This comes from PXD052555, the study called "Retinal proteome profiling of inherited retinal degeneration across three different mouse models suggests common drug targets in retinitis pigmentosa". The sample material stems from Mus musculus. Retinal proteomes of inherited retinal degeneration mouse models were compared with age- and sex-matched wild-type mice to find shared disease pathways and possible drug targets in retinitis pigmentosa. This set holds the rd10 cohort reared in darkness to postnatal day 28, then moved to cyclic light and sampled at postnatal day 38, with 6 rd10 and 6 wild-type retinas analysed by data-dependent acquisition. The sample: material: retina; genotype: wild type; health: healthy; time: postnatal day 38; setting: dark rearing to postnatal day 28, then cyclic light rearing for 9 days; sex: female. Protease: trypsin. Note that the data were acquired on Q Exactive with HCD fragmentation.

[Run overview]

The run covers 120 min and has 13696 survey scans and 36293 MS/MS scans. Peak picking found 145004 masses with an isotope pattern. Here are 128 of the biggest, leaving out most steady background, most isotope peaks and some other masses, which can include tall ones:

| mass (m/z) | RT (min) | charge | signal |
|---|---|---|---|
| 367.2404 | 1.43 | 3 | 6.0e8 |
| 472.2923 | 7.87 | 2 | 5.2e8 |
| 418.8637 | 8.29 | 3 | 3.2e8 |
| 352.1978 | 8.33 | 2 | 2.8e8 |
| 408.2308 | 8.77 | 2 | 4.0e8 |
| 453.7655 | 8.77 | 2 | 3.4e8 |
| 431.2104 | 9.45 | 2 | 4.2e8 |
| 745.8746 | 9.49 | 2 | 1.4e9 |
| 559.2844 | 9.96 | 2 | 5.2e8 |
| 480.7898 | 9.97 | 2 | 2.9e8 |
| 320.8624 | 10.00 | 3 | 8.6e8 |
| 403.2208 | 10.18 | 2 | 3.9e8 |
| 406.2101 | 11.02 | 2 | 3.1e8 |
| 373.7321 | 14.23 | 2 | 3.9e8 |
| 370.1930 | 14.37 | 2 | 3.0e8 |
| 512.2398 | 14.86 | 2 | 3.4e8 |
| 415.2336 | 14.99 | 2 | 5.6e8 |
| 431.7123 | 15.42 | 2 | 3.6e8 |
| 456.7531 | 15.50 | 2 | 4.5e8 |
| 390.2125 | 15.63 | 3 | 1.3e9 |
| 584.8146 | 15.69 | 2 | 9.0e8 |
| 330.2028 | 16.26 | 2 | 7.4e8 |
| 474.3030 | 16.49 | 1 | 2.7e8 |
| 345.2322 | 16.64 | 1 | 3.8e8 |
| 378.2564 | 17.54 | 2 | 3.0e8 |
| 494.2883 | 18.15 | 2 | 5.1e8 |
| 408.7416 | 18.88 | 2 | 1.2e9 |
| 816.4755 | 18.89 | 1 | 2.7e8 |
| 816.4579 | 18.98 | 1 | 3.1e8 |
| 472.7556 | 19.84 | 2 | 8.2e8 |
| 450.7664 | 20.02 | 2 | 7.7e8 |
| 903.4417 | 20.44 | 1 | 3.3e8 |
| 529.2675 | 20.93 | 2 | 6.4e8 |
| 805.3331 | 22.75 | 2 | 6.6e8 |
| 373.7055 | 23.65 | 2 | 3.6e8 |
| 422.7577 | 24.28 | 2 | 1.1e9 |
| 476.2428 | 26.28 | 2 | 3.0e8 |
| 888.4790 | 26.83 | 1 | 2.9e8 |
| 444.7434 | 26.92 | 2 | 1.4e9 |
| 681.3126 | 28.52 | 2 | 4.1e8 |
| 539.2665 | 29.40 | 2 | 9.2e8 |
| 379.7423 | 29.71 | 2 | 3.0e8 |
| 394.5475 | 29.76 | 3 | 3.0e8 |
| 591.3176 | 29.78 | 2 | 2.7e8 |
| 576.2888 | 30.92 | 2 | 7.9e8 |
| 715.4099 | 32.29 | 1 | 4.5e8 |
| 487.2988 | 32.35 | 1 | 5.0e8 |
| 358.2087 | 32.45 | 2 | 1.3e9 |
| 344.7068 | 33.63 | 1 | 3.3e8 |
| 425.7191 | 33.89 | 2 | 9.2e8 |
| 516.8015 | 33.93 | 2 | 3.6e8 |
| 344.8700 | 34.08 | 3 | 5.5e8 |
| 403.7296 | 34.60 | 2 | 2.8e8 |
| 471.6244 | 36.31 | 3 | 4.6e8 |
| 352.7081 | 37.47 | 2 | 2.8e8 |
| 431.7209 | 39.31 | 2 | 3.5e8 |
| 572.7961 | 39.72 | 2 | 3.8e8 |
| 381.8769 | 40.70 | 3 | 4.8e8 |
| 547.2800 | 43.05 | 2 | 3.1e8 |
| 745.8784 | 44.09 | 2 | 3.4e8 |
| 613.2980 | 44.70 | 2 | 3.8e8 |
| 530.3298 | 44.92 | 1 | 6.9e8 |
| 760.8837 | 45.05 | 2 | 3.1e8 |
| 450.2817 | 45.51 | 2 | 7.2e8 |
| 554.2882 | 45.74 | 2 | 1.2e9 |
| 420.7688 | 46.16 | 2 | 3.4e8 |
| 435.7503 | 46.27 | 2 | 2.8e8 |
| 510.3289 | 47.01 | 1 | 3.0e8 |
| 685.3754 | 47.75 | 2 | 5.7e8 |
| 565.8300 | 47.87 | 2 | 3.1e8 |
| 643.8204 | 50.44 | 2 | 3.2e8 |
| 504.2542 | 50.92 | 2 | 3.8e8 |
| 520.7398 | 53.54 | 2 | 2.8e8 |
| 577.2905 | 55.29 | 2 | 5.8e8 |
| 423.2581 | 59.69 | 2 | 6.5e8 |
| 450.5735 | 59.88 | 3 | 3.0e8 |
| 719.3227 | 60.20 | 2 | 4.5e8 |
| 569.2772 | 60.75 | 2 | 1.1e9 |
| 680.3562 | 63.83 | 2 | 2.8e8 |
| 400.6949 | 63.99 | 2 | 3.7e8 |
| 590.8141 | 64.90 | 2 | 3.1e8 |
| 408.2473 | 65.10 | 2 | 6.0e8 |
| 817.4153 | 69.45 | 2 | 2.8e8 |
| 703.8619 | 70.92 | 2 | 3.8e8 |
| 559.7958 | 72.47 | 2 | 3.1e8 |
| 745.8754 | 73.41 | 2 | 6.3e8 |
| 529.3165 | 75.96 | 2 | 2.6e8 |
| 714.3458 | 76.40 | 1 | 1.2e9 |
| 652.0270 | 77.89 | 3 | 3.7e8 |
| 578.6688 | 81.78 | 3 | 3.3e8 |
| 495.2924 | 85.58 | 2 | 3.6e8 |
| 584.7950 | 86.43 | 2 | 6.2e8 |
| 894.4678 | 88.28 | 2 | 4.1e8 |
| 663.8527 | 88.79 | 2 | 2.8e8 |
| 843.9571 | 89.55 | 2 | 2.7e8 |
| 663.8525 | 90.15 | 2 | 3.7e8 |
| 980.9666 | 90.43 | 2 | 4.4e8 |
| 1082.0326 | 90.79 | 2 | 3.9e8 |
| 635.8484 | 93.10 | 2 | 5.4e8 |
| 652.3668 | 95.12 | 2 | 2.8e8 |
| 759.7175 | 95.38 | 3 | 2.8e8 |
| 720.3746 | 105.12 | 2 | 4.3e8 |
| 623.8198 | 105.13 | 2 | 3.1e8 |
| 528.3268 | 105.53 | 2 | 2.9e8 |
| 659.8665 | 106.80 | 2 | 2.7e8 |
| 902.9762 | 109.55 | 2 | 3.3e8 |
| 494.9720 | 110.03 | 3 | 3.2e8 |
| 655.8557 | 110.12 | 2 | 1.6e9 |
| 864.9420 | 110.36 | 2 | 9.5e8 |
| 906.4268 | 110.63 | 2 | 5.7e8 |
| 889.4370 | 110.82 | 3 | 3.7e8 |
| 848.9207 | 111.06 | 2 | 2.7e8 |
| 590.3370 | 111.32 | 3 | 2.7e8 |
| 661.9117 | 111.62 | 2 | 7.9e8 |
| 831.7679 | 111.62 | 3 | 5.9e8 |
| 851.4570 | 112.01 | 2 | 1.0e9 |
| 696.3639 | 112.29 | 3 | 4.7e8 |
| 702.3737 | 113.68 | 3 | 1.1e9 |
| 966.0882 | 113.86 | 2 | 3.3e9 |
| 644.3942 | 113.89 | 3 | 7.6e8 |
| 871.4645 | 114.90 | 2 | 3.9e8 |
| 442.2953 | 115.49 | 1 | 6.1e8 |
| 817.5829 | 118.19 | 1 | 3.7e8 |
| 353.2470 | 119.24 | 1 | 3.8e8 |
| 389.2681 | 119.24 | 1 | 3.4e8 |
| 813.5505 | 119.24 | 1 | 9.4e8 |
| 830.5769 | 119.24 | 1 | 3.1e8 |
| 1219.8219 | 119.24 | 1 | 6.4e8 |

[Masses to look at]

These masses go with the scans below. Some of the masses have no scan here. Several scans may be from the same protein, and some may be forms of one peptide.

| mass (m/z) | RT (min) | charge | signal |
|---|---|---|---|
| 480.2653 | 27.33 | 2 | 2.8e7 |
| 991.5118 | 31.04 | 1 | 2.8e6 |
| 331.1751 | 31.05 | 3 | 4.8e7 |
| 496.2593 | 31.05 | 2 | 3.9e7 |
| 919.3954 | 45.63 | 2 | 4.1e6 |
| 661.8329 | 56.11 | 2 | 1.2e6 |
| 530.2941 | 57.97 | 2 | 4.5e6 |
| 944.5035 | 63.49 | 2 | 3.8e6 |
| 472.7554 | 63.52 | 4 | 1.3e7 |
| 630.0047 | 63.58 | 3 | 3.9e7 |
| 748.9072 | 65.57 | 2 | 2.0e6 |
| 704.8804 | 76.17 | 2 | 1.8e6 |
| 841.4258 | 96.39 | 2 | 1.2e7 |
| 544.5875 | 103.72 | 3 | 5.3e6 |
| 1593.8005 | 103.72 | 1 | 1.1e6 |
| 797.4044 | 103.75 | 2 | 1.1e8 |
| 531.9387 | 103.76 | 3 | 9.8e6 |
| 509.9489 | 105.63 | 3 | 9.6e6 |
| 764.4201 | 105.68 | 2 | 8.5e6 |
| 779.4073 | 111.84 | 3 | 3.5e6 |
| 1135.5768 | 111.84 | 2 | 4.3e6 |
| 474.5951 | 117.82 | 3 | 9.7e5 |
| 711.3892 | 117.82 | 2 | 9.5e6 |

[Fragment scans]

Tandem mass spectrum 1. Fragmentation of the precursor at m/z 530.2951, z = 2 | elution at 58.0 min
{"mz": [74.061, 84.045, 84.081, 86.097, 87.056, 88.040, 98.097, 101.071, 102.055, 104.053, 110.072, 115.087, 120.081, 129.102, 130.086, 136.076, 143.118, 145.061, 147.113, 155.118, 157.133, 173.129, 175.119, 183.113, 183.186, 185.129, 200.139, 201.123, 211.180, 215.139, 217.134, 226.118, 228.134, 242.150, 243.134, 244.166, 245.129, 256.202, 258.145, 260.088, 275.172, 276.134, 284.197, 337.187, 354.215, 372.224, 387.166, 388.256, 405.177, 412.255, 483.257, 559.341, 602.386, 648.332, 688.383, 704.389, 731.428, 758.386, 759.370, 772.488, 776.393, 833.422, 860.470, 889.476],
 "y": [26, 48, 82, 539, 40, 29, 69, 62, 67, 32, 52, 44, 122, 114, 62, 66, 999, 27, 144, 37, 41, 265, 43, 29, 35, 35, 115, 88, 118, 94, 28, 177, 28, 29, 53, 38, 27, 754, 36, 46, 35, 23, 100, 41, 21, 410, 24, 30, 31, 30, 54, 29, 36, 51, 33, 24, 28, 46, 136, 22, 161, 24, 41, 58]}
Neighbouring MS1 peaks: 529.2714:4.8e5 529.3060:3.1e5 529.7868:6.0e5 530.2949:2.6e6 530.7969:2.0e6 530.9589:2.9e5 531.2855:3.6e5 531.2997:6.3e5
What each peak is:
147.113  y(1) +K
275.172  y(2) +Q
372.224  y(3) +P
648.332  y(5) +FE
776.393  y(6) +Q
889.476  y(7) +I
284.197  b(2) +(cam)-LI
412.255  b(3) +Q
129.102  y(1)-H2O
130.086  y(1)-NH3
258.145  y(2)-NH3
354.215  y(3)-H2O
483.257  y(4)-H2O
758.386  y(6)-H2O
759.370  y(6)-NH3
143.118  a(1)
256.202  a(2)
226.118  internal PQ
242.150  internal IQ
276.134  internal QF
387.166  internal QFE-H2O
405.177  internal QFE
84.045  imm. E-H2O
84.081  imm. K-NH3
86.097  imm. L/I
101.071  imm. Q
102.055  imm. E
120.081  imm. F
Possible sequences:
#1 (cam)-LIQFEPQK | very likely, 90%
Source protein: Recoverin (Rcvrn, P34057)

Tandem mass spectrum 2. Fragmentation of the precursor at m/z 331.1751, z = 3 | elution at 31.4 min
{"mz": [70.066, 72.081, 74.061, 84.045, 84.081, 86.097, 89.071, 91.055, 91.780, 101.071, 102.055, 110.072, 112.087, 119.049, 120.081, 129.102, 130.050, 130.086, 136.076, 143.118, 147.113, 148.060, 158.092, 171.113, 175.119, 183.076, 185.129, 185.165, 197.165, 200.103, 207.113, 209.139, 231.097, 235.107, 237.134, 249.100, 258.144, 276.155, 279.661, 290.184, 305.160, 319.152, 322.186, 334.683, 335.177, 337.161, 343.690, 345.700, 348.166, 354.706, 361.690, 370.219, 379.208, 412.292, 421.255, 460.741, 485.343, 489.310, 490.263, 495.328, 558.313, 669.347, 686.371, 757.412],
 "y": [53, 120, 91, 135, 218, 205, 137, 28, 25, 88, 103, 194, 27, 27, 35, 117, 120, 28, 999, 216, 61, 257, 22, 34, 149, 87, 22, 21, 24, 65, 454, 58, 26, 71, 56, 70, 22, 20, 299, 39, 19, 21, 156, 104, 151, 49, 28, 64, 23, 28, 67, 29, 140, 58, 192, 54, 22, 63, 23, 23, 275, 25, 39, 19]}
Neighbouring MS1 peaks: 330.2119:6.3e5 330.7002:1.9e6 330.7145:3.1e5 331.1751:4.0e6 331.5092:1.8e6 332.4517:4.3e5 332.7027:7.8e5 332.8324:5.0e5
What each peak is:
175.119  y(1) +R
322.186  y(2) +F
421.255  y(3) +V
558.313  y(4) +H
279.661  y(4)++
686.371  y(5) +Q
343.690  y(5)++
757.412  y(6) +A
379.208  y(6)++
460.741  y(7)++ +Y
235.107  b(2) +AY
158.092  y(1)-NH3
305.160  y(2)-NH3
669.347  y(5)-NH3
335.177  y(5)-NH3++
207.113  a(2)
200.103  internal AQ
209.139  internal HV-CO
237.134  internal HV
337.161  internal AQH
72.081  imm. V
84.045  imm. Q-NH3
101.071  imm. Q
110.072  imm. H
112.087  imm. R-NH3
120.081  imm. F
136.076  imm. Y
Possible sequences:
#1 AYAQHVFR | near certain, 99%
Source protein: Recoverin (Rcvrn, P34057)

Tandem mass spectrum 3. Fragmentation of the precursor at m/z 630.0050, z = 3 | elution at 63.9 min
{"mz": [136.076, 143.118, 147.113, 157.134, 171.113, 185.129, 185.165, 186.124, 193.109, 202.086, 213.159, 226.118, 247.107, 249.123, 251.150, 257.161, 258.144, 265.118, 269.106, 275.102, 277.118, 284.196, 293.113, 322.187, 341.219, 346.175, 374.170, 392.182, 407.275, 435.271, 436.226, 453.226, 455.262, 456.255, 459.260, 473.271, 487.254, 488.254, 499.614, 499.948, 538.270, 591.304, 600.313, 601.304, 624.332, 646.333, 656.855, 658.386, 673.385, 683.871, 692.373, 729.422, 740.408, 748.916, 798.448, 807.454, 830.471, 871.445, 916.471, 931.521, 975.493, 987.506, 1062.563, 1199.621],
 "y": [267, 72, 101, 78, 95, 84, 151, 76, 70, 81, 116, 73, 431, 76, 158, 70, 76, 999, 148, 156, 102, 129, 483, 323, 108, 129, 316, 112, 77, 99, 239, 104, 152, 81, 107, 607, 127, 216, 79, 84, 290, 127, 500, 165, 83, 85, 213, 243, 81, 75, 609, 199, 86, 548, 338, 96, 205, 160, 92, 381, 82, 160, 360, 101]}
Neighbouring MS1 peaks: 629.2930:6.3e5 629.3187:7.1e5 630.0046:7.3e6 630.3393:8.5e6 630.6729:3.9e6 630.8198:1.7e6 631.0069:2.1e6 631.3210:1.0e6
What each peak is:
147.113  y(1) +K
473.271  y(4) +PTQ
658.386  y(6) +GK
729.422  y(7) +A
830.471  y(8) +T
931.521  y(9) +T
1062.563  y(10) +M
1199.621  y(11) +H
600.313  y(11)++
656.855  y(12)++ +L
692.373  y(13)++ +A
748.916  y(14)++ +I
499.614  y(14)+++
798.448  y(15)++ +V
293.113  b(2) +EY
392.182  b(3) +V
871.445  b(16)++
257.161  y(2)-H2O
258.144  y(2)-NH3
455.262  y(4)-H2O
591.304  y(11)-H2O++
740.408  y(14)-NH3++
275.102  b(2)-H2O
374.170  b(3)-H2O
487.254  b(4)-H2O
265.118  a(2)
624.332  parent-NH3+++
157.134  internal IA-CO
185.129  internal IA
185.165  internal VI-CO
186.124  internal GK
213.159  internal VI
251.150  internal LH
269.106  internal HM
284.196  internal VIA
322.187  internal ALH
435.271  internal IALH
453.226  internal ALHM
136.076  imm. Y
499.948  y(14)+++ 13C
Possible sequences:
#1 EYVIALHMTTAGKPTQK | near certain, 99%
Source protein: Recoverin (Rcvrn, P34057)

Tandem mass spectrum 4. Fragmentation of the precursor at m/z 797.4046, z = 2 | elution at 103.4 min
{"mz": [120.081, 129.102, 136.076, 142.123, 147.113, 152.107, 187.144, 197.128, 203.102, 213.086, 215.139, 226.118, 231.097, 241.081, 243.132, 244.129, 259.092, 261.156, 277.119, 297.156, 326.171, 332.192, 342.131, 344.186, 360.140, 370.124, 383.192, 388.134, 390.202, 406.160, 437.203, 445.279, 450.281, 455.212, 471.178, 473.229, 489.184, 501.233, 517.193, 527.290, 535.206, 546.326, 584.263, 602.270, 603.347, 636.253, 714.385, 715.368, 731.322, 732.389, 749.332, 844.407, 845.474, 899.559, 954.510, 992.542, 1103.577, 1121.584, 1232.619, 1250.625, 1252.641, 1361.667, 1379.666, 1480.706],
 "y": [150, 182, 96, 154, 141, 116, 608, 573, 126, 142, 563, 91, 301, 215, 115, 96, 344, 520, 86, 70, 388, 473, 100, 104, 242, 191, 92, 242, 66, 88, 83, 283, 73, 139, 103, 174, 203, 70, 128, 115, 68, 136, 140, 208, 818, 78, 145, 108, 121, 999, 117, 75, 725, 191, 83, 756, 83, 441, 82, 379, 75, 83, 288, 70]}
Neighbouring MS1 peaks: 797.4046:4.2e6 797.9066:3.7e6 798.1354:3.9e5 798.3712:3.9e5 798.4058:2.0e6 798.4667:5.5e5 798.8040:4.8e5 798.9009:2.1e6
What each peak is:
147.113  y(1) +K
261.156  y(2) +N
332.192  y(3) +A
445.279  y(4) +L
546.326  y(5) +T
603.347  y(6) +G
732.389  y(7) +E
845.474  y(8) +I
992.542  y(9) +F
1121.584  y(10) +E
1250.625  y(11) +E
1379.666  y(12) +E
1480.706  y(13) +T
215.139  b(2) +LT
344.186  b(3) +E
473.229  b(4) +E
602.270  b(5) +E
749.332  b(6) +F
129.102  y(1)-H2O
244.129  y(2)-NH3
714.385  y(7)-H2O
715.368  y(7)-NH3
1103.577  y(10)-H2O
1232.619  y(11)-H2O
1361.667  y(12)-H2O
197.128  b(2)-H2O
326.171  b(3)-H2O
455.212  b(4)-H2O
584.263  b(5)-H2O
731.322  b(6)-H2O
844.407  b(7)-H2O
187.144  a(2)
203.102  internal TE-CO
213.086  internal TE-H2O
231.097  internal TE
241.081  internal EE-H2O
243.132  internal IE
259.092  internal EE
277.119  internal EF
342.131  internal TEE-H2O
360.140  internal TEE
370.124  internal EEE-H2O
388.134  internal EEE
390.202  internal EFI
406.160  internal EEF
489.184  internal TEEE
535.206  internal EEEF
120.081  imm. F
Possible sequences:
#1 LTEEEFIEGTLANK | near certain, 99%
Source protein: Recoverin (Rcvrn, P34057)

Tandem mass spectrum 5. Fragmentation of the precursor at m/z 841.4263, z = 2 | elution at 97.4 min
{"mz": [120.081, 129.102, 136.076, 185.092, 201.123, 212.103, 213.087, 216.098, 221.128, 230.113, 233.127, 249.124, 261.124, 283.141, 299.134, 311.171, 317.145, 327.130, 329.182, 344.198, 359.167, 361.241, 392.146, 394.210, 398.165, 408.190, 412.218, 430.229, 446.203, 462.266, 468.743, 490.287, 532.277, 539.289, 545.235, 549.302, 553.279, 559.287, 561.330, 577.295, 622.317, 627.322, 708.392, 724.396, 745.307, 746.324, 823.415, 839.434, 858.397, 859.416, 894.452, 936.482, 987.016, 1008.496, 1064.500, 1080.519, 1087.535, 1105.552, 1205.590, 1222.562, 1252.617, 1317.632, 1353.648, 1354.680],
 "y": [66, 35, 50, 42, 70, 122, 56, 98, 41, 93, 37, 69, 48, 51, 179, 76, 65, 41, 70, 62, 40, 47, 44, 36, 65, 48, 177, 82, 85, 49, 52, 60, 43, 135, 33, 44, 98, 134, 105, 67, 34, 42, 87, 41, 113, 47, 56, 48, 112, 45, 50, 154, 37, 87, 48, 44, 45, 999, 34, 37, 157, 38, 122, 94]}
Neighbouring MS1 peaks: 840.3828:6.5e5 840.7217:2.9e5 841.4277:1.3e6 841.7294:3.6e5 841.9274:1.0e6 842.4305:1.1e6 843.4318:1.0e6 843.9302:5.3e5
What each peak is:
361.241  y(3) +ITK
490.287  y(4) +E
561.330  y(5) +A
708.392  y(6) +F
823.415  y(7) +D
412.218  y(7)++
894.452  y(8) +A
1008.496  y(9) +N
1105.552  y(10) +P
553.279  y(10)++
1252.617  y(11) +F
1353.648  y(12) +T
201.123  b(2) +LS
329.182  b(3) +Q
430.229  b(4) +T
577.295  b(5) +F
859.416  b(8) +PNA
129.102  y(1)-H2O
1087.535  y(10)-H2O
311.171  b(3)-H2O
559.287  b(5)-H2O
549.302  a(5)
212.103  internal PN
216.098  internal SQ
221.128  internal TF-CO
230.113  internal QT
249.124  internal TF
283.141  internal PNA
299.134  internal SQT-H2O
317.145  internal SQT
398.165  internal PNAD
545.235  internal PNADF
120.081  imm. F
Possible sequences:
#1 LSQTFPNADFAEITK | near certain, 99%
Source protein: Albumin (Alb, P07724)

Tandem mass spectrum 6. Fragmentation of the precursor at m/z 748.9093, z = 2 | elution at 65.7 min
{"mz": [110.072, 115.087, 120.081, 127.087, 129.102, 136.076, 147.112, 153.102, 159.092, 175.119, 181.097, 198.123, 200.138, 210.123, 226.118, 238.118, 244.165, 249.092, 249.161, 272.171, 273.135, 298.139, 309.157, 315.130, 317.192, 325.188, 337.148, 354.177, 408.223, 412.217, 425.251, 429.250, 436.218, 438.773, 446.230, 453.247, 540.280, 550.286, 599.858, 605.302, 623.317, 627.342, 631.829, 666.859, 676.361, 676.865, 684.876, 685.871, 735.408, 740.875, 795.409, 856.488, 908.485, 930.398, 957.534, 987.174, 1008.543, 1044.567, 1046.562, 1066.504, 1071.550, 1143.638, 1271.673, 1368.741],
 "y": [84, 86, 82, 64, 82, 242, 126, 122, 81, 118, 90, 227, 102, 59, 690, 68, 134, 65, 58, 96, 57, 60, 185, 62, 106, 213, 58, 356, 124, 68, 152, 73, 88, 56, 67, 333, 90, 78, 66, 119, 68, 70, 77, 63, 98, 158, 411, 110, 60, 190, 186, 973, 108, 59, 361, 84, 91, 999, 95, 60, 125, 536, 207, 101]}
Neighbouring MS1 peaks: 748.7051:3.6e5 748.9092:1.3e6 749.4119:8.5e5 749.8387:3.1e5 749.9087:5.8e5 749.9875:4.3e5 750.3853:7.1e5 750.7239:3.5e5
What each peak is:
175.119  y(1) +R
317.192  y(3) +AA
446.230  y(4) +E
856.488  y(8)
957.534  y(9) +T
1044.567  y(10) +S
1143.638  y(11) +V
1368.741  y(13) +PQ
684.876  y(13)++
226.118  b(2) +(cam)-AP
354.177  b(3) +Q
453.247  b(4) +V
540.280  b(5) +S
627.342  y(12)-H2O++
676.361  y(13)-NH3++
337.148  b(3)-NH3
436.218  b(4)-NH3
623.317  b(6)-H2O
198.123  a(2)
425.251  a(4)
325.188  internal PQV
412.217  internal PQVS
676.865  y(13)-NH3++ 13C
Possible sequences:
#1 (cam)-APQVSTPTLVEAAR | likely, 75%
Source protein: Albumin (Alb, P07724), if the peptide is right

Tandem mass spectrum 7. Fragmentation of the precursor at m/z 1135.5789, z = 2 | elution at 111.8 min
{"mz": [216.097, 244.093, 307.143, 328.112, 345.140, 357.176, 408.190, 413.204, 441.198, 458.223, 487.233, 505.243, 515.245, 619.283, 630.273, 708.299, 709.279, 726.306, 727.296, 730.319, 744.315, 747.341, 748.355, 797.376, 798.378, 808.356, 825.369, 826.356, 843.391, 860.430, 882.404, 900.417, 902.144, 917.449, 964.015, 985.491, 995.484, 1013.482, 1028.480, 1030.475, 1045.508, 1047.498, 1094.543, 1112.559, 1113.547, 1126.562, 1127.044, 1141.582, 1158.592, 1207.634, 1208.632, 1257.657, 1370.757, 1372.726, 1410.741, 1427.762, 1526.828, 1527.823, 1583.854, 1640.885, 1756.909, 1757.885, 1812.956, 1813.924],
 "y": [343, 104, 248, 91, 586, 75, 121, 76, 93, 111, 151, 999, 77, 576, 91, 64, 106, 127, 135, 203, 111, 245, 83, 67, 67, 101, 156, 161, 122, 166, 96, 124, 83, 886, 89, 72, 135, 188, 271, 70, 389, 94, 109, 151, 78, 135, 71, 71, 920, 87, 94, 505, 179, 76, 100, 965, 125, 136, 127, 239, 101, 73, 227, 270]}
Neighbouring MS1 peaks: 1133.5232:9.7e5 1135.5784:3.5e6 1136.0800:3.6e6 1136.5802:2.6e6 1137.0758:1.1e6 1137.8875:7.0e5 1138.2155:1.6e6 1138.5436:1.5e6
What each peak is:
307.143  y(2) +C(cam)K
408.190  y(3) +T
505.243  y(4) +P
619.283  y(5) +N
747.341  y(6) +Q
860.430  y(7) +L
917.449  y(8) +G
1045.508  y(9) +Q
1158.592  y(10) +L
1257.657  y(11) +V
1370.757  y(12) +L
1427.762  y(13) +G
1526.828  y(14) +V
1583.854  y(15) +G
1640.885  y(16) +G
216.097  b(2) +TN
345.140  b(3) +E
458.223  b(4) +L
515.245  b(5) +G
630.273  b(6) +D
744.315  b(8) +GG
843.391  b(9) +V
1013.482  b(11) +GL
1112.559  b(12) +V
487.233  y(4)-H2O
730.319  y(6)-NH3
1028.480  y(9)-NH3
328.112  b(3)-NH3
441.198  b(4)-NH3
726.306  b(8)-H2O
727.296  b(8)-NH3
825.369  b(9)-H2O
826.356  b(9)-NH3
882.404  b(10)-H2O
995.484  b(11)-H2O
1094.543  b(12)-H2O
1207.634  b(13)-H2O
985.491  a(11)
1126.562  parent-H2O++
244.093  internal NE
357.176  internal NEL
1208.632  b(13)-H2O 13C
1527.823  y(14) 13C
Possible sequences:
#1 TNELGDGGVGLVLQGLQNPTC(cam)K | near certain, 99%
Source protein: Ribonuclease inhibitor (Rnh1, Q91VI7)

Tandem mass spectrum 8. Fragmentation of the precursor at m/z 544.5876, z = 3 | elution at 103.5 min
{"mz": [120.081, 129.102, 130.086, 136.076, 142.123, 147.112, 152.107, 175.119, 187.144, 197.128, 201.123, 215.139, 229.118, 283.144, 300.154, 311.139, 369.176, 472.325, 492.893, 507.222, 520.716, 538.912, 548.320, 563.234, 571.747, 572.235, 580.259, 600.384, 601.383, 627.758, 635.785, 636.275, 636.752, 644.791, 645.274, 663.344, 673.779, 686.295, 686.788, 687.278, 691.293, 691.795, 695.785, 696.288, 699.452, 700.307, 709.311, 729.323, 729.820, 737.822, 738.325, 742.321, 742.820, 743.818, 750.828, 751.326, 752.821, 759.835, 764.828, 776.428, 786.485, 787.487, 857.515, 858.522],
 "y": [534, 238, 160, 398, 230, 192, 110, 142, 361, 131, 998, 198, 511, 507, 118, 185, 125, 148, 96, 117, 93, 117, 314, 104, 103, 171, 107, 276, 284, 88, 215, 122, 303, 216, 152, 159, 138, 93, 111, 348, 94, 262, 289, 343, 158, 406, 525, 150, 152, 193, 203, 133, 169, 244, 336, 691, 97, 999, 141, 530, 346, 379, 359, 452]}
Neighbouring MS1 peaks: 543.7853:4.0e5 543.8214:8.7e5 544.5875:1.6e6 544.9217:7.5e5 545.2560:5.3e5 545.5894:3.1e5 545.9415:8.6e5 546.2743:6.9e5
What each peak is:
147.112  y(1) +K
644.791  y(11)++
709.311  y(12)++ +E
759.835  y(13)++ +T
215.139  b(2) +LT
129.102  y(1)-H2O
130.086  y(1)-NH3
635.785  y(11)-H2O++
636.275  y(11)-NH3++
700.307  y(12)-H2O++
750.828  y(13)-H2O++
751.326  y(13)-NH3++
197.128  b(2)-H2O
187.144  a(2)
538.912  parent-NH3+++
300.154  internal IEG
120.081  imm. F
Possible sequences:
#1 LTEEEFIEGTLANK + a calcium ion in place of two protons (+37.947 Da) (site open) | long shot, 35%
Source protein: Recoverin (Rcvrn, P34057), if the peptide is right

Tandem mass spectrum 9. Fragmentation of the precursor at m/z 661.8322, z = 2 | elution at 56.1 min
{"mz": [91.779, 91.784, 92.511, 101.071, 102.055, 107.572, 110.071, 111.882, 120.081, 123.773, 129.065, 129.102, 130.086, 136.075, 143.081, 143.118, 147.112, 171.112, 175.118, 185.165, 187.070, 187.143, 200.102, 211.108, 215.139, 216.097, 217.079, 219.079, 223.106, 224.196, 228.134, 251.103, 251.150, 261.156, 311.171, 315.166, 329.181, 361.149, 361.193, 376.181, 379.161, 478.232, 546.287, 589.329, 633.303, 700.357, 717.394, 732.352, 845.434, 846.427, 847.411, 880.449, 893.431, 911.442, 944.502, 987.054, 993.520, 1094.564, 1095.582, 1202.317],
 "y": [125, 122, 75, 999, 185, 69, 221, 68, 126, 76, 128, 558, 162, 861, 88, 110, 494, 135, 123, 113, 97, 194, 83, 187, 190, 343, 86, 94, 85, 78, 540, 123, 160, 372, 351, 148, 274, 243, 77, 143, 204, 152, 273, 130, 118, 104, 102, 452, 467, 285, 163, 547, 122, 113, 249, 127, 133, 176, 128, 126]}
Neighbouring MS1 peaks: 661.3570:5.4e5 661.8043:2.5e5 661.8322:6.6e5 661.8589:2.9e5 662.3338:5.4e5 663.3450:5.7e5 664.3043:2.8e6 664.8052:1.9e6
What each peak is: -
Possible sequences: unknown

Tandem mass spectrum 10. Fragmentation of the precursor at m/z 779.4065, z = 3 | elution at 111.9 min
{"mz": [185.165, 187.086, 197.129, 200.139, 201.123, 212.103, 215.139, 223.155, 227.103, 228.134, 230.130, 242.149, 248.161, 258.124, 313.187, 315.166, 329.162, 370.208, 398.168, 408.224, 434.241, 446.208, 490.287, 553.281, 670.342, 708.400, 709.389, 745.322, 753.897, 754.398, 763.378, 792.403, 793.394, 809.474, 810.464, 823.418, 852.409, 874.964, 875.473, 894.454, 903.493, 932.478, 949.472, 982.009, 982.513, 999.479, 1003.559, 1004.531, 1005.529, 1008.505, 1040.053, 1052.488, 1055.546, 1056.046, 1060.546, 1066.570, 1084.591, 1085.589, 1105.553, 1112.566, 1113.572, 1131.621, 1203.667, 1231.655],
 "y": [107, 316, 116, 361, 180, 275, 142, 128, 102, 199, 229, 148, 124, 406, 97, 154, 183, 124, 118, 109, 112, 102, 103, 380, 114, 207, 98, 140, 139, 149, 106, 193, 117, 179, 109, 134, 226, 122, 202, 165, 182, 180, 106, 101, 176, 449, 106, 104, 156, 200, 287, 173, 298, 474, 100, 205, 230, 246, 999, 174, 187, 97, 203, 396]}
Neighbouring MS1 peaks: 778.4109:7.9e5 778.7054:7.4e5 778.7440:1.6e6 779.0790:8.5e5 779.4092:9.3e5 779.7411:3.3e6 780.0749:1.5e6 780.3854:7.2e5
Relative to scan 5, this peptide measures about 654.36 Da heavier. Recurring here: that scan's y(4), y(6), y(7), y(8), y(9), y(10) and y(10)++. Moved by the same mass: scan 5's b(4) to 1084.591 (b(10) here), b(5) to 1231.655 (b(11) here).
What each peak is:
248.161  y(2) +TK
490.287  y(4) +EI
708.400  y(6) +FA
823.418  y(7) +D
894.454  y(8) +A
1008.505  y(9) +N
1105.553  y(10) +P
553.281  y(10)++
1004.531  y(18)++
1040.053  y(19)++ +A
258.124  b(2) +AW
329.162  b(3) +A
1084.591  b(10)
1231.655  b(11) +F
1066.570  b(10)-H2O
230.130  a(2)
1203.667  a(11)
242.149  internal AVA
398.168  internal PNAD
1085.589  b(10) 13C
Possible sequences:
#1 AWAVARLSQTFPNADFAEITK | near certain, 99%
Source protein: Albumin (Alb, P07724)

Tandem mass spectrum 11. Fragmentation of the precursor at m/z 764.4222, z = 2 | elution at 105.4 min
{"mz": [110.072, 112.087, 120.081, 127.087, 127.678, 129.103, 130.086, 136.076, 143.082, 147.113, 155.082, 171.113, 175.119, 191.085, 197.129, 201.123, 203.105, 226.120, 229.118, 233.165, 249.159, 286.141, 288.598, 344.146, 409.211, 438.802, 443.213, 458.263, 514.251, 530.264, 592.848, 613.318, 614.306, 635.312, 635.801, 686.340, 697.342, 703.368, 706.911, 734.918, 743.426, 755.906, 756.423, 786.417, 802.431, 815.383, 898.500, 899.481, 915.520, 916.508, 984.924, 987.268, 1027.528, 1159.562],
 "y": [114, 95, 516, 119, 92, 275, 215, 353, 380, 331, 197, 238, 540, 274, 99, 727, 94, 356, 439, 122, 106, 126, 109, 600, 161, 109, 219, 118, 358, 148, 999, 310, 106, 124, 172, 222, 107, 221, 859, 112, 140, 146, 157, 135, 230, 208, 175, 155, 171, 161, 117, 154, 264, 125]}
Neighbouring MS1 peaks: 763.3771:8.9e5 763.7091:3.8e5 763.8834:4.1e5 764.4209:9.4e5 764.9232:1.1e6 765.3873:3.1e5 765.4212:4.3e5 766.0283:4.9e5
What each peak is:
175.119  y(1) +R
703.368  y(6)
802.431  y(7) +V
915.520  y(8) +L
458.263  y(8)++
592.848  y(11)++ +VAV
706.911  y(13)++ +LD
229.118  b(2) +DL
344.146  b(3) +D
443.213  b(4) +V
514.251  b(5) +A
613.318  b(6) +V
686.340  y(6)-NH3
898.500  y(8)-NH3
201.123  a(2)
755.906  parent-NH3++
171.113  internal VA
286.141  internal DVA
112.087  imm. R-NH3
Possible sequences:
#1 DLDVAVLVGSMPRR | near certain, 99%
Source protein: Malate dehydrogenase, cytoplasmic (Mdh1, P14152)

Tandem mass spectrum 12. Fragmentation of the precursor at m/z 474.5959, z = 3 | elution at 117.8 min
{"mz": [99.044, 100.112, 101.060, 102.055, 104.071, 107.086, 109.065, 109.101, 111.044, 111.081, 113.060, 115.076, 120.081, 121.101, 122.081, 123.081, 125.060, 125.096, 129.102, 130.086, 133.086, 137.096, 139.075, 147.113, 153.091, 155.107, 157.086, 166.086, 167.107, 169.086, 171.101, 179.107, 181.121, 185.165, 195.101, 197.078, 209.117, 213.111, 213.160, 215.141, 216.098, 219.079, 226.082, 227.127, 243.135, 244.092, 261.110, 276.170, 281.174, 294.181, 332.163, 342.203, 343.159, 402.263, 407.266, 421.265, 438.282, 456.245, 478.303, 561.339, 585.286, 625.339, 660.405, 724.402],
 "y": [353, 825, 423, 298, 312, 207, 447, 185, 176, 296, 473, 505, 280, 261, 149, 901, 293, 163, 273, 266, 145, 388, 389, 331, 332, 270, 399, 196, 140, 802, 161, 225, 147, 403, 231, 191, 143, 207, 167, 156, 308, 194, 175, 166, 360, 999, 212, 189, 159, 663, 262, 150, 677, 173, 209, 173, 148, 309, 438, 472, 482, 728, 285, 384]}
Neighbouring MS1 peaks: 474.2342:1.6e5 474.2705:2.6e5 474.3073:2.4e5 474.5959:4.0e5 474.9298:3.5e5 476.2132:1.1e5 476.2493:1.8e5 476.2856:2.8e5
What each peak is:
147.113  y(1) +K
294.181  y(2) +F
407.266  y(3) +I
478.303  y(4) +A
625.339  y(5) +M(ox)
724.402  y(6) +V
244.092  b(2) +NE
343.159  b(3) +V
456.245  b(4) +L
585.286  b(5) +E
129.102  y(1)-H2O
130.086  y(1)-NH3
276.170  y(2)-H2O
561.339  y(5)-CH4SO
660.405  y(6)-CH4SO
226.082  b(2)-H2O
216.098  a(2)
332.163  internal M(ox)AI
342.203  internal EVL
102.055  imm. E
120.081  imm. F
Possible sequences:
#1 NEVLEIVM(ox)AIFK | near certain, 99%
Source protein: Recoverin (Rcvrn, P34057)

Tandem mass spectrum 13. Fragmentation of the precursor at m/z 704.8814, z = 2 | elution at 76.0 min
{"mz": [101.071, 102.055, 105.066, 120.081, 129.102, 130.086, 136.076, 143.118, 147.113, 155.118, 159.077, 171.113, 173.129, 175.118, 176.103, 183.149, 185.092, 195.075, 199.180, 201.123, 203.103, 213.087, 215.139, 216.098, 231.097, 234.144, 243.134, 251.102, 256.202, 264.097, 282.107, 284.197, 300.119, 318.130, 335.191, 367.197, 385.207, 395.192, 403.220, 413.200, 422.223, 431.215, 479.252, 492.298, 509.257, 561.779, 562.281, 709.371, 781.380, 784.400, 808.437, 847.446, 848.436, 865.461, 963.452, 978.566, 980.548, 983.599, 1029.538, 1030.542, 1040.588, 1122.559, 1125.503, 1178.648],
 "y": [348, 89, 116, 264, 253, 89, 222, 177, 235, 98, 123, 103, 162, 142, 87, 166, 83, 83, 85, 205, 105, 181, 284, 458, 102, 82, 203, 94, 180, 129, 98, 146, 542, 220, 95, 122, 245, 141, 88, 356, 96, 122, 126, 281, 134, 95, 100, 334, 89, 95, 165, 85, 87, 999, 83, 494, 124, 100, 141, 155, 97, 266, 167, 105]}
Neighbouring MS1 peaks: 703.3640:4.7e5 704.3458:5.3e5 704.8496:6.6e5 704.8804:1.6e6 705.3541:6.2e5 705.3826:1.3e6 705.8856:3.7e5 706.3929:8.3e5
What each peak is:
147.113  y(1) +K
335.191  y(3) +ST
422.223  y(4) +S
509.257  y(5) +S
709.371  y(7) +SL
808.437  y(8) +V
865.461  y(9) +G
1178.648  y(12) +SII
231.097  b(2) +ET
318.130  b(3) +S
431.215  b(4) +I
129.102  y(1)-H2O
130.086  y(1)-NH3
847.446  y(9)-H2O
848.436  y(9)-NH3
213.087  b(2)-H2O
300.119  b(3)-H2O
413.200  b(4)-H2O
102.055  a(1)
203.103  a(2)
403.220  a(4)
143.118  internal IG-CO
171.113  internal IG
173.129  internal SI-CO
201.123  internal SI
284.197  internal IIG
Possible sequences:
#1 ETSIIGVSLSSSTK | near certain, 99%
Source protein: Quinone oxidoreductase (Cryz, P47199)

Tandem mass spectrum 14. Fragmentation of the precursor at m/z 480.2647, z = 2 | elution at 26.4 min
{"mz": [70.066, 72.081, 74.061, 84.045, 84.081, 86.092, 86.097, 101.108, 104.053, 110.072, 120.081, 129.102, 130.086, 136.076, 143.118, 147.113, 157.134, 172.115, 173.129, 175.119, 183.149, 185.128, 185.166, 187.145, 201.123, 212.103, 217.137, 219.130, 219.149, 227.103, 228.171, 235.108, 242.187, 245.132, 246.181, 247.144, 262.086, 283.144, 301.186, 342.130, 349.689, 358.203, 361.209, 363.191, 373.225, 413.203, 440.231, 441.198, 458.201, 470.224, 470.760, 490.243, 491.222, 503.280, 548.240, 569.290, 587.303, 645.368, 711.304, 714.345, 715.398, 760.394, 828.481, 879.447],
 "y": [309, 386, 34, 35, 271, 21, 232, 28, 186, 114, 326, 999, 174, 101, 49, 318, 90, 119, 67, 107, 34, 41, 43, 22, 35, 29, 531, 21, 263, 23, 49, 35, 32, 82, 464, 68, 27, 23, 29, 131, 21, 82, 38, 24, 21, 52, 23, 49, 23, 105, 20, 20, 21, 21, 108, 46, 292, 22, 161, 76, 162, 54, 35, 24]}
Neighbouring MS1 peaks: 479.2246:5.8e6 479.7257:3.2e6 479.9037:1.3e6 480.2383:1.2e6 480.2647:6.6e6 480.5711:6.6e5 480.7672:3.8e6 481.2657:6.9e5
What each peak is:
147.113  y(1) +K
246.181  y(2) +V
361.209  y(3) +D
587.303  y(5) +PE
715.398  y(6) +K
358.203  y(6)++
828.481  y(7) +I
245.132  b(2) +MI
373.225  b(3) +K
714.345  b(6) +PED
129.102  y(1)-H2O
130.086  y(1)-NH3
228.171  y(2)-H2O
569.290  y(5)-H2O
349.689  y(6)-NH3++
217.137  a(2)
227.103  internal PE
242.187  internal IK
342.130  internal PED
441.198  internal PEDV
470.224  internal KPED
70.066  imm. P
72.081  imm. V
84.045  imm. E-H2O
84.081  imm. K-NH3
86.097  imm. L/I
101.108  imm. K
104.053  imm. M
Possible sequences:
#1 MIKPEDVK | near certain, 99%
Source protein: Recoverin (Rcvrn, P34057)

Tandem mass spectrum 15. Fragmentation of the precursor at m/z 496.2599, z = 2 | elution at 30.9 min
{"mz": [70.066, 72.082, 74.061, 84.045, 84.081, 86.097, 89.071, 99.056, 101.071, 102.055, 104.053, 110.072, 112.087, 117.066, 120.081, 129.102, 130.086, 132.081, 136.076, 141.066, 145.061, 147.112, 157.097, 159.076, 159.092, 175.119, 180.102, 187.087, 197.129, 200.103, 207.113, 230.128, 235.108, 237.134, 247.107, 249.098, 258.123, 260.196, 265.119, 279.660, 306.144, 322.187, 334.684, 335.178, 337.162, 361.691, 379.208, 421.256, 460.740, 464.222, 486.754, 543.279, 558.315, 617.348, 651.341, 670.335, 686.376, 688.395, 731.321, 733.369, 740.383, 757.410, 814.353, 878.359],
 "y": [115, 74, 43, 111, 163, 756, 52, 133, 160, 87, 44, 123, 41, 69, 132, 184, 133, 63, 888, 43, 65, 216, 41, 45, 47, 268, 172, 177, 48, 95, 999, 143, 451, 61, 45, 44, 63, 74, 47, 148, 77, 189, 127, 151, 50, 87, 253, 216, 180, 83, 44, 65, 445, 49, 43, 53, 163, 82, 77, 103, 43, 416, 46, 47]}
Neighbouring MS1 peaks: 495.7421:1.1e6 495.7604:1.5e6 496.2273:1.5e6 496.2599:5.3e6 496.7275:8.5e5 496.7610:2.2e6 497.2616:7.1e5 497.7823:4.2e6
The same neutral mass as scan 2, in a different charge state and at about the same time. The peaks in common include scan 2's y(2), y(3), y(4), y(4)++, y(5), y(6), y(6)++ and y(7)++.
What each peak is:
175.119  y(1) +R
322.187  y(2) +F
421.256  y(3) +V
558.315  y(4) +H
279.660  y(4)++
686.376  y(5) +Q
757.410  y(6) +A
379.208  y(6)++
460.740  y(7)++ +Y
235.108  b(2) +AY
306.144  b(3) +A
670.335  b(6) +QHV
335.178  y(5)-NH3++
740.383  y(6)-NH3
207.113  a(2)
200.103  internal AQ
237.134  internal HV
337.162  internal AQH
72.082  imm. V
84.045  imm. Q-NH3
101.071  imm. Q
110.072  imm. H
112.087  imm. R-NH3
120.081  imm. F
136.076  imm. Y
Possible sequences:
#1 AYAQHVFR | near certain, 99%
Source protein: Recoverin (Rcvrn, P34057)

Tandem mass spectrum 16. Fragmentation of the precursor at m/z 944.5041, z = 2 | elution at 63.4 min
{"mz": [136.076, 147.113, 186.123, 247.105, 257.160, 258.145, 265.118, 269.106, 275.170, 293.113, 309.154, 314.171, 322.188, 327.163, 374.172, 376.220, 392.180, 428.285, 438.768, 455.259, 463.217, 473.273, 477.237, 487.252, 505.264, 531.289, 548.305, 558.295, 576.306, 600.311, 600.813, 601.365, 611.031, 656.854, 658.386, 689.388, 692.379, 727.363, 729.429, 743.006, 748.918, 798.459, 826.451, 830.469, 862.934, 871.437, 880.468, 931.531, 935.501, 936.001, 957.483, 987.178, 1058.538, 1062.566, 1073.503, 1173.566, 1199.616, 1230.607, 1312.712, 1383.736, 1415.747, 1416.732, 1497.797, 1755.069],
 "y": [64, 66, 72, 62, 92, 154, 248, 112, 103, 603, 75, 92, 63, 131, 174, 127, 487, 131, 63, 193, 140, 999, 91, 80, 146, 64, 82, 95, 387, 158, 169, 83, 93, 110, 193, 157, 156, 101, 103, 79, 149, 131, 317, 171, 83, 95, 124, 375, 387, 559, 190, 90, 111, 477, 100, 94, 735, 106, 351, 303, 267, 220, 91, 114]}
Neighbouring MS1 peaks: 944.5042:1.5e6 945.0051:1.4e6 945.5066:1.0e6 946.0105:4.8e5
The same neutral mass as scan 3, in a different charge state and at about the same time. Recurring here: scan 3's y(9), y(10), y(11), y(11)++, y(12)++, y(13)++, y(14)++ and y(15)++.
What each peak is:
147.113  y(1) +K
275.170  y(2) +Q
376.220  y(3) +T
473.273  y(4) +P
601.365  y(5) +K
658.386  y(6) +G
729.429  y(7) +A
830.469  y(8) +T
931.531  y(9) +T
1062.566  y(10) +M
1199.616  y(11) +H
600.311  y(11)++
1312.712  y(12) +L
656.854  y(12)++
1383.736  y(13) +A
692.379  y(13)++
748.918  y(14)++ +I
798.459  y(15)++ +V
293.113  b(2) +EY
392.180  b(3) +V
505.264  b(4) +I
576.306  b(5) +A
689.388  b(6) +L
826.451  b(7) +H
957.483  b(8) +M
1058.538  b(9) +T
1230.607  b(11) +TA
1415.747  b(13) +GK
871.437  b(16)++ +PTQ
257.160  y(2)-H2O
258.145  y(2)-NH3
455.259  y(4)-H2O
374.172  b(3)-H2O
487.252  b(4)-H2O
558.295  b(5)-H2O
862.934  b(16)-NH3++
265.118  a(2)
548.305  a(5)
935.501  parent-H2O++
936.001  parent-NH3++
186.123  internal GK
269.106  internal HM
322.188  internal ALH
136.076  imm. Y
600.813  y(11)++ 13C
Possible sequences:
#1 EYVIALHMTTAGKPTQK | near certain, 99%
Source protein: Recoverin (Rcvrn, P34057)

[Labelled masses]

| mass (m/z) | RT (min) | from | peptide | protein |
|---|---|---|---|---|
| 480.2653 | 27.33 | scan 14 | MIKPEDVK | Rcvrn |
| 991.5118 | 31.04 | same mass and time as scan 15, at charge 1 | AYAQHVFR | Rcvrn |
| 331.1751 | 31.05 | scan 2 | AYAQHVFR | Rcvrn |
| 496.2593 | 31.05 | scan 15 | AYAQHVFR | Rcvrn |
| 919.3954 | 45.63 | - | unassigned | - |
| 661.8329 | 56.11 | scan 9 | unassigned | - |
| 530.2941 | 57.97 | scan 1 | (cam)-LIQFEPQK | Rcvrn |
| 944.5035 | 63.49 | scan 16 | EYVIALHMTTAGKPTQK | Rcvrn |
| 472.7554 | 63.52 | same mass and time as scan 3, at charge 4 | EYVIALHMTTAGKPTQK | Rcvrn |
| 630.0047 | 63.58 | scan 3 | EYVIALHMTTAGKPTQK | Rcvrn |
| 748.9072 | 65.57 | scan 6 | (cam)-APQVSTPTLVEAAR (uncertain) | Alb, if the peptide is right |
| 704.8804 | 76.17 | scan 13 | ETSIIGVSLSSSTK | Cryz |
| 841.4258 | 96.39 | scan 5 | LSQTFPNADFAEITK | Alb |
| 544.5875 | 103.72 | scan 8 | LTEEEFIEGTLANK with a calcium ion in place of two protons (+37.947 Da); the site is not settled (only a guess) | Rcvrn, if the peptide is right |
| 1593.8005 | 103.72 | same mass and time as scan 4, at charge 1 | LTEEEFIEGTLANK | Rcvrn |
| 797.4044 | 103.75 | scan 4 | LTEEEFIEGTLANK | Rcvrn |
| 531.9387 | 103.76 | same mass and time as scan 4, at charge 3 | LTEEEFIEGTLANK | Rcvrn |
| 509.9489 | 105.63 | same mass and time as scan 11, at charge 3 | DLDVAVLVGSMPRR | Mdh1 |
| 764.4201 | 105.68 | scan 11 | DLDVAVLVGSMPRR | Mdh1 |
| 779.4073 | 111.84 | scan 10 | AWAVARLSQTFPNADFAEITK | Alb |
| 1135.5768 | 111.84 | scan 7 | TNELGDGGVGLVLQGLQNPTC(cam)K | Rnh1 |
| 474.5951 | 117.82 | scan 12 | NEVLEIVM(ox)AIFK | Rcvrn |
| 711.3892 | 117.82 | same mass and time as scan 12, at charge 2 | NEVLEIVM(ox)AIFK | Rcvrn |

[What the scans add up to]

- Scans 1, 2, 3, 4, 12, 14, 15 and 16: 6 peptides of Recoverin (Rcvrn, P34057). These scans cover residues 64-71, 85-101, 120-139, 167-180 and 185-192 of its 202 residues. Scan 8 may belong here too.
- Scans 5 and 10: 2 peptides of Albumin (Alb, P07724). These scans cover residues 237-257 of its 608 residues. Scan 6 may belong here too.